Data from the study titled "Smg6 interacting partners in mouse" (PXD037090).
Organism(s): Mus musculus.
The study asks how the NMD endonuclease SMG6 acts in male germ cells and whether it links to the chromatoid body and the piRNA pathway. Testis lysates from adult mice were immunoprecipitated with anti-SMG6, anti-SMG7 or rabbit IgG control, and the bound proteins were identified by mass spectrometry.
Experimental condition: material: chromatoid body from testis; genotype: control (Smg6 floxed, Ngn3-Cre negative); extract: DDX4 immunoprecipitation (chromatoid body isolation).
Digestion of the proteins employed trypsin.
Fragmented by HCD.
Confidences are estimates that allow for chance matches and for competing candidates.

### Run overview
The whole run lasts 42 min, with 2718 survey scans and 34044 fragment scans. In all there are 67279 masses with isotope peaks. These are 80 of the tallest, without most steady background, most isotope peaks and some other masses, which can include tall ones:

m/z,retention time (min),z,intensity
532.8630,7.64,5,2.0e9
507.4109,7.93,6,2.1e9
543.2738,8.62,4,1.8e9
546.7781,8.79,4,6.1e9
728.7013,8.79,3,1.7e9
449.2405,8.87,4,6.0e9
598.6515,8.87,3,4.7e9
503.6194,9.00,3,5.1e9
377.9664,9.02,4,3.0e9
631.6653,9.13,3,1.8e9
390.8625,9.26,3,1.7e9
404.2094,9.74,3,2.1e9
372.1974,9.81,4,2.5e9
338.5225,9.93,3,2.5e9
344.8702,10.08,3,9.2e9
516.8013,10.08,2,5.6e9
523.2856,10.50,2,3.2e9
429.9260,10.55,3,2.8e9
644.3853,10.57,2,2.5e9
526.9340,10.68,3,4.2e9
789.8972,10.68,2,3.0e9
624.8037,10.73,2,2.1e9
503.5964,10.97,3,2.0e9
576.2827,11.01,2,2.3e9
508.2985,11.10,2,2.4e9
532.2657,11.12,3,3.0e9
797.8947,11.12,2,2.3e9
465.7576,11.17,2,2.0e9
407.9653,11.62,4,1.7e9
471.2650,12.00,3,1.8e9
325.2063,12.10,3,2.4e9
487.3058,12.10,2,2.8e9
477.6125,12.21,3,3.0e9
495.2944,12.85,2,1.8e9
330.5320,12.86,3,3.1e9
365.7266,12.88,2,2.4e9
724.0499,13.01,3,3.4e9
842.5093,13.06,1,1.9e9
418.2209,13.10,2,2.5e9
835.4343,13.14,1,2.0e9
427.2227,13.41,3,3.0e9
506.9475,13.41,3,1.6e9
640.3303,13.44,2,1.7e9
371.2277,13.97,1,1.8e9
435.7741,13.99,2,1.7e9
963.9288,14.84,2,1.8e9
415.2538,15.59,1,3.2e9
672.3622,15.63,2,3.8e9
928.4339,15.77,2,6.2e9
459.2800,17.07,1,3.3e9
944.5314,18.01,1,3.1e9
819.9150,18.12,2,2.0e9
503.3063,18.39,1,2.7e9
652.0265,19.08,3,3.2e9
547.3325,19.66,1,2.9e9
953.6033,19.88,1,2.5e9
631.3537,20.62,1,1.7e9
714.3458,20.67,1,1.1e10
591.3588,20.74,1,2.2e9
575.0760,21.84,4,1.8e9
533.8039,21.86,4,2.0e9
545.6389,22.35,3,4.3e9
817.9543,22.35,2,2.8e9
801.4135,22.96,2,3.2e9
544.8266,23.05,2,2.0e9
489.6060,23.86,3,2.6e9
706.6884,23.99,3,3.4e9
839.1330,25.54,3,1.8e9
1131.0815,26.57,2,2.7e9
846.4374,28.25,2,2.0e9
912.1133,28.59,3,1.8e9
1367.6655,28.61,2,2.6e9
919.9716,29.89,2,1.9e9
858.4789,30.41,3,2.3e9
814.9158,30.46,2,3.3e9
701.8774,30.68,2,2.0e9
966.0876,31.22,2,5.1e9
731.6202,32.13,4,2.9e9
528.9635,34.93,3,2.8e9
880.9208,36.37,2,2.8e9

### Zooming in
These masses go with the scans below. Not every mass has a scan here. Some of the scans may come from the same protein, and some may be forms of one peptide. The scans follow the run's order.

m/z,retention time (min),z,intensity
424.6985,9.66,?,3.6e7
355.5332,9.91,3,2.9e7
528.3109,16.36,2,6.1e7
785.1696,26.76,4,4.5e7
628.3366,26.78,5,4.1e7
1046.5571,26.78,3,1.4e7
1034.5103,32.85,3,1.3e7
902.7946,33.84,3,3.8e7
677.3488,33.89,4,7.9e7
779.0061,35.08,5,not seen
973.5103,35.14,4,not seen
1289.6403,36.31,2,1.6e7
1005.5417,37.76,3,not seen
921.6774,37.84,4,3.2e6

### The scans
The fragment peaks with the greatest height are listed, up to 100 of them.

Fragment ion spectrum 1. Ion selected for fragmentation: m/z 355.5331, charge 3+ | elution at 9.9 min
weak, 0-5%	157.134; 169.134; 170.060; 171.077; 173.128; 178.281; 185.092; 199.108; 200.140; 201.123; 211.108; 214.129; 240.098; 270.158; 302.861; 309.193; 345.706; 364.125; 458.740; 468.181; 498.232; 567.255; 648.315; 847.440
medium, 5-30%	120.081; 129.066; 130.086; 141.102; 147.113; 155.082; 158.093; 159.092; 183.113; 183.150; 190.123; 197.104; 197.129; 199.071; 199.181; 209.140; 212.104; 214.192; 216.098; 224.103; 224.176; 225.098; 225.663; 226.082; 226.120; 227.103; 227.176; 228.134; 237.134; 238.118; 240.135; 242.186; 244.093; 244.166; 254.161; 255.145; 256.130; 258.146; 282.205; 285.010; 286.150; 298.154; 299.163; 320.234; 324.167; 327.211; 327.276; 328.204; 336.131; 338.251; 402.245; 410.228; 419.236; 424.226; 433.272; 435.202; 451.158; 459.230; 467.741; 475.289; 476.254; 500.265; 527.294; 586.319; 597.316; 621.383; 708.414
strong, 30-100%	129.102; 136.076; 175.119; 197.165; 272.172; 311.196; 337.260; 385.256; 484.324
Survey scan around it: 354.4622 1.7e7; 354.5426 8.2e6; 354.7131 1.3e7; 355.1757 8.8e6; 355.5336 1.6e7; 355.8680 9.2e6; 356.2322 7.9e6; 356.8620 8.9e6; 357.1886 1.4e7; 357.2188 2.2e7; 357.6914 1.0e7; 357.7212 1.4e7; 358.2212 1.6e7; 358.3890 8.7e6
Candidates:
1. LNESHVLPR (99%)
Source protein: Septin-9 (Septin12, A0A2R8VJU7)
Matched peaks:
175.119: y1
272.172: y2
385.256: y3
484.324: y4
621.383: y5
311.196: y5(2+)
708.414: y6
419.236: y7(2+)
476.254: y8(2+)
228.134: b2
158.093: y1-NH3
254.161: y2-H2O
255.145: y2-NH3
345.706: y6-H2O(2+)
410.228: y7-H2O(2+)
467.741: y8-NH3(2+)
211.108: b2-NH3
200.140: a2
324.167: int(SHV)
468.181: int(NESH)

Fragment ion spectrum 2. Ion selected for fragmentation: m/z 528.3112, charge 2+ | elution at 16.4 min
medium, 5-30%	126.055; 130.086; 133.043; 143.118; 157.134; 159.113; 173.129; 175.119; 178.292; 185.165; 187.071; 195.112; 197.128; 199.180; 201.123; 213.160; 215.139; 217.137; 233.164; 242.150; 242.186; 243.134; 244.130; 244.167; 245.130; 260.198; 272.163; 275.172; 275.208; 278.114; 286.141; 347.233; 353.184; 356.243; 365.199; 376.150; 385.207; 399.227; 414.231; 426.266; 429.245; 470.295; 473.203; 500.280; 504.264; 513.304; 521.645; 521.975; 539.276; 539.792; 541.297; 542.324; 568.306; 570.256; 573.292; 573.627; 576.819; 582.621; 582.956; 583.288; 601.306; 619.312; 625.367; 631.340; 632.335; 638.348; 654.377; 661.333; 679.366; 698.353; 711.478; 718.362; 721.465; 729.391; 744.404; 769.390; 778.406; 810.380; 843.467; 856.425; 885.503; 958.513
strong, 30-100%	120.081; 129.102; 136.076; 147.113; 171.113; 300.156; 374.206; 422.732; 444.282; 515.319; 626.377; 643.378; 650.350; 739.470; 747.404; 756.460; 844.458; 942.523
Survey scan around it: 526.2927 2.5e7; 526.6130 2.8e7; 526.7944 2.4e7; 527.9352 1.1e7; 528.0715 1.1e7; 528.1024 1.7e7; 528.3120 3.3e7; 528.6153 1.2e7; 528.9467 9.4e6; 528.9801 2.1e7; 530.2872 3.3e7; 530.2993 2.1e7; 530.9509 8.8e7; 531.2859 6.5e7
Candidates:
1. LGELQAPSIK (90%)
Source protein: Cilia- and flagella-associated protein 70 (Cfap70, D3YVL2)
Matched peaks:
147.113: y1
260.198: y2
444.282: y4
515.319: y5
643.378: y6
756.460: y7
885.503: y8
942.523: y9
171.113: b2
300.156: b3
541.297: b5
129.102: y1-H2O
130.086: y1-NH3
242.186: y2-H2O
426.266: y4-H2O
625.367: y6-H2O
778.406: b8-H2O
143.118: a2
272.163: a3
513.304: a5

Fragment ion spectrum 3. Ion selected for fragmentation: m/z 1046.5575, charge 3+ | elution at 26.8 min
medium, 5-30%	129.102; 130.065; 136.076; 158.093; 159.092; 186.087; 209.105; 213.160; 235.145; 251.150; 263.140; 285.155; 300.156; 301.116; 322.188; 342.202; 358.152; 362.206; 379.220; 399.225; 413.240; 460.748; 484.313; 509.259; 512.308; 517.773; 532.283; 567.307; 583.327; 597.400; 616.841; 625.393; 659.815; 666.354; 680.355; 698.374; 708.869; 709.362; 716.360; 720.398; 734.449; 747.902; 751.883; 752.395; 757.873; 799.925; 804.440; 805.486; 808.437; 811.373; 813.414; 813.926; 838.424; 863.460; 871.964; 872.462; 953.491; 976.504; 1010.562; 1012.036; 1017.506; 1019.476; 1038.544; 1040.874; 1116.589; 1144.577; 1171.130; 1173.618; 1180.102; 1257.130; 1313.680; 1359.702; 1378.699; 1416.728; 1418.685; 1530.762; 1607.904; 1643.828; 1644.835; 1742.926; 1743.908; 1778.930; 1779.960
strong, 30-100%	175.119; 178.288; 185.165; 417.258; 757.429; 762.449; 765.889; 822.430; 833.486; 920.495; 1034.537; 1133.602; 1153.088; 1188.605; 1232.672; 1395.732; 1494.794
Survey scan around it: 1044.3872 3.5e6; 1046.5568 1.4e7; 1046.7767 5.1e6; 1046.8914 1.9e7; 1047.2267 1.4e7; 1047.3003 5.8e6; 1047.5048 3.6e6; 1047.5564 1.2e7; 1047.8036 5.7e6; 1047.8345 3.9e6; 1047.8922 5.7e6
Candidates:
1. LVEGILHAPDAGWGNLVYVVNYPKDNKR (99%)
Source protein: TAR DNA-binding protein 43 (Tardbp, Q921F2)
Matched peaks:
175.119: y1
417.258: y3
532.283: y4
757.429: y6
379.220: y6(2+)
920.495: y7
460.748: y7(2+)
1034.537: y8
517.773: y8(2+)
1133.602: y9
567.307: y9(2+)
1232.672: y10
616.841: y10(2+)
1395.732: y11
698.374: y11(2+)
1494.794: y12
747.902: y12(2+)
1607.904: y13
804.440: y13(2+)
1778.930: y15
1153.088: y20(2+)
1188.605: y21(2+)
1257.130: y22(2+)
1313.680: y23(2+)
213.160: b2
342.202: b3
399.225: b4
512.308: b5
625.393: b6
762.449: b7
833.486: b8
1116.589: b11
1173.618: b12
1359.702: b13
680.355: b13(2+)
1416.728: b14
708.869: b14(2+)
1530.762: b15
765.889: b15(2+)
822.430: b16(2+)
1742.926: b17
871.964: b17(2+)
953.491: b18(2+)
158.093: y1-NH3
1017.506: y8-NH3
509.259: y8-NH3(2+)
1378.699: y11-NH3
1038.544: y18-NH3(2+)
1144.577: y20-NH3(2+)
1180.102: y21-NH3(2+)
813.414: b16-H2O(2+)
813.926: b16-NH3(2+)
863.460: b17-NH3(2+)
185.165: a2
484.313: a5
597.400: a6
1040.874: prec-NH3(3+)
209.105: int(HA)
235.145: int(VY-CO)
251.150: int(LH)
263.140: int(VY)
285.155: int(GNL)
300.156: int(EGI)
322.188: int(LHA)
358.152: int(WGN)
362.206: int(VYV)
413.240: int(EGIL)
136.076: imm. Y
159.092: imm. W
872.462: b17(2+) iso1

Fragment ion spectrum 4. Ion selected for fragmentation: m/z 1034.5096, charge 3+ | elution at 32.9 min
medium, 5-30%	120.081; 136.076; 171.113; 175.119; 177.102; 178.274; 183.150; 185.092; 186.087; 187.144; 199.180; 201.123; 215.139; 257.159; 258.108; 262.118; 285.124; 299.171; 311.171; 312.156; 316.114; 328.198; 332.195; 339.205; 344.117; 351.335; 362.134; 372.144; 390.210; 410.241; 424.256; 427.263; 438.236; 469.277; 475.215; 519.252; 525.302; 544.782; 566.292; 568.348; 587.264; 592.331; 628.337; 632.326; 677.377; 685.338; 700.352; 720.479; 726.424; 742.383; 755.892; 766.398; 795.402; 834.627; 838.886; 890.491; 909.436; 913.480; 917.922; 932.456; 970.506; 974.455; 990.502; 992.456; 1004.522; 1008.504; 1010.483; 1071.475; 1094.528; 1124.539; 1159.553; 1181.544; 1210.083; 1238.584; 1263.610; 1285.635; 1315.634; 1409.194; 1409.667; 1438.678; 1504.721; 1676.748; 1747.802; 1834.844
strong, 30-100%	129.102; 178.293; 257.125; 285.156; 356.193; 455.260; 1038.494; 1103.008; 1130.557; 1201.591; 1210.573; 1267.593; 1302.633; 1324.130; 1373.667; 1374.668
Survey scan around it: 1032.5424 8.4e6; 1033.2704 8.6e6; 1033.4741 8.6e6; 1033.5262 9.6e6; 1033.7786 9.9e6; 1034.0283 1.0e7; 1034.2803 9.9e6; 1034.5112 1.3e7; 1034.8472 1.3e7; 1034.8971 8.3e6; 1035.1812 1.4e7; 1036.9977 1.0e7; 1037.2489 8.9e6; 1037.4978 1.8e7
Candidates:
1. VGQAVLDTLEGALSAGDMATAPTHYLEAGSR (99%)
Source protein: Tubulin polyglutamylase complex subunit 1 (Tpgs1, Q99MS8)
Matched peaks:
175.119: y1
390.210: y4
519.252: y5
632.326: y6
795.402: y7
932.456: y8
1130.557: y10
1201.591: y11
1302.633: y12
1373.667: y13
1504.721: y14
1676.748: y16
838.886: y16(2+)
1747.802: y17
1834.844: y18
917.922: y18(2+)
974.455: y19(2+)
1038.494: y21(2+)
1103.008: y22(2+)
1159.553: y23(2+)
1210.083: y24(2+)
1267.593: y25(2+)
1324.130: y26(2+)
1409.194: y28(2+)
285.156: b3
356.193: b4
455.260: b5
568.348: b6
1285.635: y12-NH3
1315.634: y26-NH3(2+)
438.236: b5-NH3
766.398: b8-H2O
129.102: a2
257.159: a3
328.198: a4
427.263: a5
171.113: int(AV)
186.087: int(GQ)
187.144: int(TL-CO)
201.123: int(LS)
215.139: int(TL)
257.125: int(GQA)
258.108: int(EGA)
299.171: int(QAV)
136.076: imm. Y
1374.668: y13 iso1

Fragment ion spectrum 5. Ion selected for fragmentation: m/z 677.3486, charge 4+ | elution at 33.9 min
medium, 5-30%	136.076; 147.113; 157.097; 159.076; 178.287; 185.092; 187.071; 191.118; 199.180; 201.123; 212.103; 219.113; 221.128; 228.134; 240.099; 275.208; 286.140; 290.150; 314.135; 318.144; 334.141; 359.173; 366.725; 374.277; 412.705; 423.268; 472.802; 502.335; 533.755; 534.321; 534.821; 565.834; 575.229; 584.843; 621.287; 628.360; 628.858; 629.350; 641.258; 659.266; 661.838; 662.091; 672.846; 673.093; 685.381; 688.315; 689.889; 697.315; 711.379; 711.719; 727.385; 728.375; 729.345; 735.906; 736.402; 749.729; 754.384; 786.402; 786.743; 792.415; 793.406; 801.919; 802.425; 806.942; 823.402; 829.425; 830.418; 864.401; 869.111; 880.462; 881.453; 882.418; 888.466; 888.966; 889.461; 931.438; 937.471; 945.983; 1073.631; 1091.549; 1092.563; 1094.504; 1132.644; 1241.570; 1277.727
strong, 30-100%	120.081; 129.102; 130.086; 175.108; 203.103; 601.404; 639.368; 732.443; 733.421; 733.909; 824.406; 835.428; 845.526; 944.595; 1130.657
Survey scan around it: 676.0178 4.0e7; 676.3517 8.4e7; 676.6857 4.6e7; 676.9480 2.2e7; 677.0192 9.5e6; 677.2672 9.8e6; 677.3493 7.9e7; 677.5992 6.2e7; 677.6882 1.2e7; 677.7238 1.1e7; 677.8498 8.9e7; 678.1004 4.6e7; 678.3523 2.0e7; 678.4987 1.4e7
Candidates:
1. TTEQDLKDYFSTFGEVLMVQVKK (99%)
Source protein: TAR DNA-binding protein 43 (Tardbp, Q921F2)
Matched peaks:
147.113: y1
275.208: y2
374.277: y3
502.335: y4
601.404: y5
732.443: y6
366.725: y6(2+)
845.526: y7
423.268: y7(2+)
944.595: y8
472.802: y8(2+)
1073.631: y9
1130.657: y10
565.834: y10(2+)
1277.727: y11
639.368: y11(2+)
689.889: y12(2+)
806.942: y14(2+)
888.466: y15(2+)
945.983: y16(2+)
749.729: y19(3+)
792.415: y20(3+)
835.428: y21(3+)
869.111: y22(3+)
203.103: b2
575.229: b5
688.315: b6
931.438: b8
1094.504: b9
1241.570: b10
621.287: b10(2+)
129.102: y1-H2O
130.086: y1-NH3
937.471: y16-NH3(2+)
185.092: b2-H2O
314.135: b3-H2O
175.108: a2
672.846: prec-H2O(4+)
673.093: prec-NH3(4+)
159.076: int(GE-CO)
187.071: int(GE)
228.134: int(VQ)
286.140: int(GEV)
334.141: int(FGE)
359.173: int(MVQ)
120.081: imm. F
136.076: imm. Y
888.966: y15(2+) iso1
889.461: y15(2+) iso2

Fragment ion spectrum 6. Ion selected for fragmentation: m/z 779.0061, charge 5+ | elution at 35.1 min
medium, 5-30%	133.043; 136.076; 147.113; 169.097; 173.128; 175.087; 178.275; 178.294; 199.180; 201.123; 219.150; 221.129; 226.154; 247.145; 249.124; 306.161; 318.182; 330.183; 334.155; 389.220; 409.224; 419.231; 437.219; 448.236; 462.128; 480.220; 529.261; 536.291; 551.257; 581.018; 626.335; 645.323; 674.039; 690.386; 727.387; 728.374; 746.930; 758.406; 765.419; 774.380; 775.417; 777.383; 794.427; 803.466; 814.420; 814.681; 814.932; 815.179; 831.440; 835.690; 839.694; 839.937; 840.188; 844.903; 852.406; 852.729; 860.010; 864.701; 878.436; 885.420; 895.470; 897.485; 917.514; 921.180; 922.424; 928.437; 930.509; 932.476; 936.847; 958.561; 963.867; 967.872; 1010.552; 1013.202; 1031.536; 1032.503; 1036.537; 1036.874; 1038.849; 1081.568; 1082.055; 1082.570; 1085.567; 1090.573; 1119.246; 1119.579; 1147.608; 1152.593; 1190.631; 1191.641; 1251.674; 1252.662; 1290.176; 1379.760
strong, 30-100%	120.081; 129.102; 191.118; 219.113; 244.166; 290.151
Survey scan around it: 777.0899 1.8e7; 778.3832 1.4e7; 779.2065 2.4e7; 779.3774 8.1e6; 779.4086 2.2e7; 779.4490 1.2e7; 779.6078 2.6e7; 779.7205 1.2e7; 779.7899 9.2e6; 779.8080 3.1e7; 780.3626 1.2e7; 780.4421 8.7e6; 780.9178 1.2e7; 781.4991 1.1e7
Candidates:
1. AFAFVTFADDKVAQSLC[Carbamidomethyl]GEDLIIKGISVHISNAEPK (99%)
Source protein: TAR DNA-binding protein 43 (Tardbp, Q921F2)
Matched peaks:
147.113: y1
244.166: y2
645.323: y6
758.406: y7
895.470: y8
448.236: y8(2+)
1081.568: y10
1251.674: y12
626.335: y12(2+)
1379.760: y13
690.386: y13(2+)
746.930: y14(2+)
803.466: y15(2+)
860.010: y16(2+)
917.514: y17(2+)
1010.552: y19(2+)
674.039: y19(3+)
1090.573: y20(2+)
727.387: y20(3+)
1190.631: y22(2+)
1290.176: y24(2+)
1036.537: y29(3+)
1085.567: y30(3+)
1119.246: y31(3+)
219.113: b2
290.151: b3
437.219: b4
536.291: b5
129.102: y1-H2O
226.154: y2-H2O
878.436: y8-NH3
1082.055: y20-NH3(2+)
191.118: a2
409.224: a4
775.417: prec-H2O(5+)
173.128: int(VT-CO)
201.123: int(VT)
219.150: int(FV-CO)
221.129: int(TF-CO)
247.145: int(FV)
249.124: int(TF)
318.182: int(AFV)
419.231: int(AFVT)
462.128: int(C[Carbamidomethyl]GED)
120.081: imm. F
133.043: imm. C(cam)
1036.874: y29(3+) iso1
1082.570: y10 iso1
1119.579: y31(3+) iso1

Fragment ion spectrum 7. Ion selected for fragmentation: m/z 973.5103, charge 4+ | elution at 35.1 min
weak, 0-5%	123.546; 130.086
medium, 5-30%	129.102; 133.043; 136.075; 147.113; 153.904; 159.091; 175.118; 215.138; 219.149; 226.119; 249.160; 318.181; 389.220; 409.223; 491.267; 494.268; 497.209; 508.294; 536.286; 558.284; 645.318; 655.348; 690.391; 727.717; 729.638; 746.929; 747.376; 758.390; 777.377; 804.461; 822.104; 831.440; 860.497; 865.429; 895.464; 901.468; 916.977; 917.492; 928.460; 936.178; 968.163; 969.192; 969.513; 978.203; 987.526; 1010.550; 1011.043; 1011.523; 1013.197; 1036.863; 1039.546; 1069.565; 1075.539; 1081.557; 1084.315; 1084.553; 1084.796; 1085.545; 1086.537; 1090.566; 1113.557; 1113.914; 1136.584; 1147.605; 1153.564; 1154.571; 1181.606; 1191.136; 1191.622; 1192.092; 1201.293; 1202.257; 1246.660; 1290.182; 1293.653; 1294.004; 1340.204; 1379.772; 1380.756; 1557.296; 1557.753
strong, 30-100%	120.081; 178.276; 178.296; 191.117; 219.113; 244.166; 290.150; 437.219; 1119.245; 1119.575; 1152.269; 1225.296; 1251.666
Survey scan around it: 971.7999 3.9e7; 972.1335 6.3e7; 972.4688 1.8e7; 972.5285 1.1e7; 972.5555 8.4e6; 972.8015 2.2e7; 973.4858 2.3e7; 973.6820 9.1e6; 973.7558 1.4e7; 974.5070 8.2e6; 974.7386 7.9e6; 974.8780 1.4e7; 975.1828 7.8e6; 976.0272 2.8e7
Same neutral mass as scan 6, in a different charge state and at about the same time. The peaks in common include scan 6's y13, y13(2+), y14(2+), y19(2+), y20(2+), y24(2+), y30(3+) and y31(3+).
Candidates:
1. AFAFVTFADDKVAQSLC[Carbamidomethyl]GEDLIIKGISVHISNAEPK (99%)
Source protein: TAR DNA-binding protein 43 (Tardbp, Q921F2)
Matched peaks:
147.113: y1
244.166: y2
558.284: y5
645.318: y6
895.464: y8
1081.557: y10
1251.666: y12
1379.772: y13
690.391: y13(2+)
746.929: y14(2+)
1010.550: y19(2+)
1090.566: y20(2+)
1290.182: y24(2+)
936.178: y26(3+)
1085.545: y30(3+)
1119.245: y31(3+)
1152.269: y32(3+)
1201.293: y33(3+)
219.113: b2
290.150: b3
437.219: b4
536.286: b5
129.102: y1-H2O
130.086: y1-NH3
1181.606: y22-H2O(2+)
747.376: b14-H2O(2+)
191.117: a2
409.223: a4
508.294: a5
318.181: int(AFV)
120.081: imm. F
133.043: imm. C(cam)
1011.043: y19(2+) iso1
1119.575: y31(3+) iso1

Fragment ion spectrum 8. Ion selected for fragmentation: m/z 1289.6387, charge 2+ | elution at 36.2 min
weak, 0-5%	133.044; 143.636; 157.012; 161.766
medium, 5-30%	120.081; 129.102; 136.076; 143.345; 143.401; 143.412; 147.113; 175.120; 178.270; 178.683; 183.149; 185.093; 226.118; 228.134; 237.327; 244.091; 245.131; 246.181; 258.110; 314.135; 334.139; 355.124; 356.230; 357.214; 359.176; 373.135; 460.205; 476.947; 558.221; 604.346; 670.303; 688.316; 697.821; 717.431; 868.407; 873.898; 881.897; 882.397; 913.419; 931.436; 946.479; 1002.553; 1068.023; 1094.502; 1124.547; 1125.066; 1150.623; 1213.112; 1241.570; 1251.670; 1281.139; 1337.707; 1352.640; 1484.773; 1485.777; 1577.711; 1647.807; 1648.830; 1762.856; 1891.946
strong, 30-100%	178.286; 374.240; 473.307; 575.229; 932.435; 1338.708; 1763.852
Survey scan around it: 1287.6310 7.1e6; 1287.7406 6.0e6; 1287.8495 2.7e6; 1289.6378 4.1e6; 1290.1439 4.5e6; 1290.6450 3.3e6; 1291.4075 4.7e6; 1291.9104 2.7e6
Compared with scan 5, this peptide measures about 128.10 Da lighter. The peaks in common include scan 5's b5, b6, b8, b9, b10 and y1. Moved by the same mass: scan 5's y3 to 246.181 (y2 here), y4 to 374.240 (y3 here), y5 to 473.307 (y4 here), y6 to 604.346 (y5 here), y7 to 717.431 (y6 here).
Candidates:
1. TTEQDLKDYFSTFGEVLMVQVK (99%)
Source protein: TAR DNA-binding protein 43 (Tardbp, Q921F2)
Matched peaks:
147.113: y1
246.181: y2
374.240: y3
473.307: y4
604.346: y5
717.431: y6
1002.553: y9
1337.707: y12
1484.773: y13
1762.856: y15
460.205: b4
575.229: b5
688.316: b6
931.436: b8
1094.502: b9
1241.570: b10
881.897: b15(2+)
129.102: y1-H2O
356.230: y3-H2O
357.214: y3-NH3
185.093: b2-H2O
314.135: b3-H2O
670.303: b6-H2O
913.419: b8-H2O
1281.139: prec-NH3(2+)
228.134: int(VQ)
244.091: int(QD)
245.131: int(LM)
258.110: int(EQ)
334.139: int(FGE)
355.124: int(EQD-H2O)
359.176: int(MVQ)
373.135: int(EQD)
120.081: imm. F
136.076: imm. Y

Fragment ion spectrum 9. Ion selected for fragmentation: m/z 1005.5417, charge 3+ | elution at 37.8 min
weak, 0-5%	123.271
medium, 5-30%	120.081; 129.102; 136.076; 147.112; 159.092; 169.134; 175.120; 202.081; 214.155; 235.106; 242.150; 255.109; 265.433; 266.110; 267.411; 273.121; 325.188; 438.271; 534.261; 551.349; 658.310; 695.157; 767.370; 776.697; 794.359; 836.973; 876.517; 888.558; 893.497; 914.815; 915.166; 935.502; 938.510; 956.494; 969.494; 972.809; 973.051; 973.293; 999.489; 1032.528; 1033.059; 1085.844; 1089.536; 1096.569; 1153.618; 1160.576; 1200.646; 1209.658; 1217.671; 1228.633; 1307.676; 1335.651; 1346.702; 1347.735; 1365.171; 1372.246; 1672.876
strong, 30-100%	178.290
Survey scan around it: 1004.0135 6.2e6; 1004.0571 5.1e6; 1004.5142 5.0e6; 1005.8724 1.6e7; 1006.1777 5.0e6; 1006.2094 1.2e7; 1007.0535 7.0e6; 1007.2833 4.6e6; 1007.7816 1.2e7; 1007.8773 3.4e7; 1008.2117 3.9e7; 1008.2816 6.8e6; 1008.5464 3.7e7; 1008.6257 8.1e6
Candidates:
1. NSAPVQILQEYVNLVEDVDTKLNLATK (90%)
Source protein: Spermatogenesis-defective protein 39 homolog (Vipas39, Q8BGQ1)
Matched peaks:
147.112: y1
888.558: y8
1217.671: y11
1346.702: y12
836.973: y15(2+)
1032.528: y18(2+)
1096.569: y19(2+)
1209.658: y21(2+)
938.510: y25(3+)
202.081: b2
273.121: b3
129.102: y1-H2O
1200.646: y11-NH3
255.109: b3-H2O
325.188: int(PVQ)
438.271: int(PVQI)
136.076: imm. Y

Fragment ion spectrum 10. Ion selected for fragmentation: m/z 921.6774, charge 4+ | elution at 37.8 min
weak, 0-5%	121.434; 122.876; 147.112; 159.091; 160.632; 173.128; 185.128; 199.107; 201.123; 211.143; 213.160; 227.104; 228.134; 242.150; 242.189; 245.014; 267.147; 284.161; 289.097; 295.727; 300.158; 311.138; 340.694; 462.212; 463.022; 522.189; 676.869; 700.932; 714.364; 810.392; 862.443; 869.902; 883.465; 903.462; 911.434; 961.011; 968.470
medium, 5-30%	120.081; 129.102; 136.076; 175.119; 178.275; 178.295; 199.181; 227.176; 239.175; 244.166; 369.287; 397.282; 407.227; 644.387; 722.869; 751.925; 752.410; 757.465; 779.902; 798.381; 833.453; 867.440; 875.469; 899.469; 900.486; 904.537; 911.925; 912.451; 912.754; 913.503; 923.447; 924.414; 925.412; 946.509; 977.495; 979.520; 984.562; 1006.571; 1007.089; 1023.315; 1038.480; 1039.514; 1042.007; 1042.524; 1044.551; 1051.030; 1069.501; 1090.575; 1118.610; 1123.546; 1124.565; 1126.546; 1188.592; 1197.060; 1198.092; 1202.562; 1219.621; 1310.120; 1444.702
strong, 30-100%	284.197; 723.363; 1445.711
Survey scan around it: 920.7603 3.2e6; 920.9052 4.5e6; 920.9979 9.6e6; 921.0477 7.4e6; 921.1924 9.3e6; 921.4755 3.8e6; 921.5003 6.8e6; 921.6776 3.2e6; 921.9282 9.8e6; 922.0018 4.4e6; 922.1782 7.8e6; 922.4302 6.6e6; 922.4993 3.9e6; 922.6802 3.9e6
Candidates:
1. C[Carbamidomethyl]TEDMTAEELQQFFC[Carbamidomethyl]QYGEVVDVFIPKPFR (90%)
Source protein: TAR DNA-binding protein 43 (Tardbp, Q921F2)
Matched peaks:
175.119: y1
644.387: y5
757.465: y6
904.537: y7
751.925: y13(2+)
833.453: y14(2+)
977.495: y16(2+)
1051.030: y17(2+)
1124.565: y18(2+)
1188.592: y19(2+)
1042.524: y17-NH3(2+)
120.081: imm. F
136.076: imm. Y

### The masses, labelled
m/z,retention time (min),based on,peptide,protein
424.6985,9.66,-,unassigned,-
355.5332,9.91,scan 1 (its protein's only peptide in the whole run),LNESHVLPR,Septin12 (rests on one peptide)
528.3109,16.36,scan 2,LGELQAPSIK,Cfap70
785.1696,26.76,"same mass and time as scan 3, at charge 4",LVEGILHAPDAGWGNLVYVVNYPKDNKR,Tardbp
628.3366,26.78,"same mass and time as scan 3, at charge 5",LVEGILHAPDAGWGNLVYVVNYPKDNKR,Tardbp
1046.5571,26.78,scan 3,LVEGILHAPDAGWGNLVYVVNYPKDNKR,Tardbp
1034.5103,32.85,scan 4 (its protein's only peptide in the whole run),VGQAVLDTLEGALSAGDMATAPTHYLEAGSR,Tpgs1 (rests on one peptide)
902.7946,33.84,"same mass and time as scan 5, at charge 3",TTEQDLKDYFSTFGEVLMVQVKK,Tardbp
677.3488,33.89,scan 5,TTEQDLKDYFSTFGEVLMVQVKK,Tardbp
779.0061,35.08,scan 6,AFAFVTFADDKVAQSLC[Carbamidomethyl]GEDLIIKGISVHISNAEPK,Tardbp
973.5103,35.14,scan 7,AFAFVTFADDKVAQSLC[Carbamidomethyl]GEDLIIKGISVHISNAEPK,Tardbp
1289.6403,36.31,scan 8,TTEQDLKDYFSTFGEVLMVQVK,Tardbp
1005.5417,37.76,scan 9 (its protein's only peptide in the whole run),NSAPVQILQEYVNLVEDVDTKLNLATK,Vipas39 (rests on one peptide)
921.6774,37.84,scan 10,C[Carbamidomethyl]TEDMTAEELQQFFC[Carbamidomethyl]QYGEVVDVFIPKPFR,Tardbp

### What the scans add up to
- Scans 3, 5, 6, 7, 8 and 10: 5 peptides of TAR DNA-binding protein 43 (Tardbp, Q921F2). These scans cover residues 56-83, 115-137 and 198-263 of its 414 residues.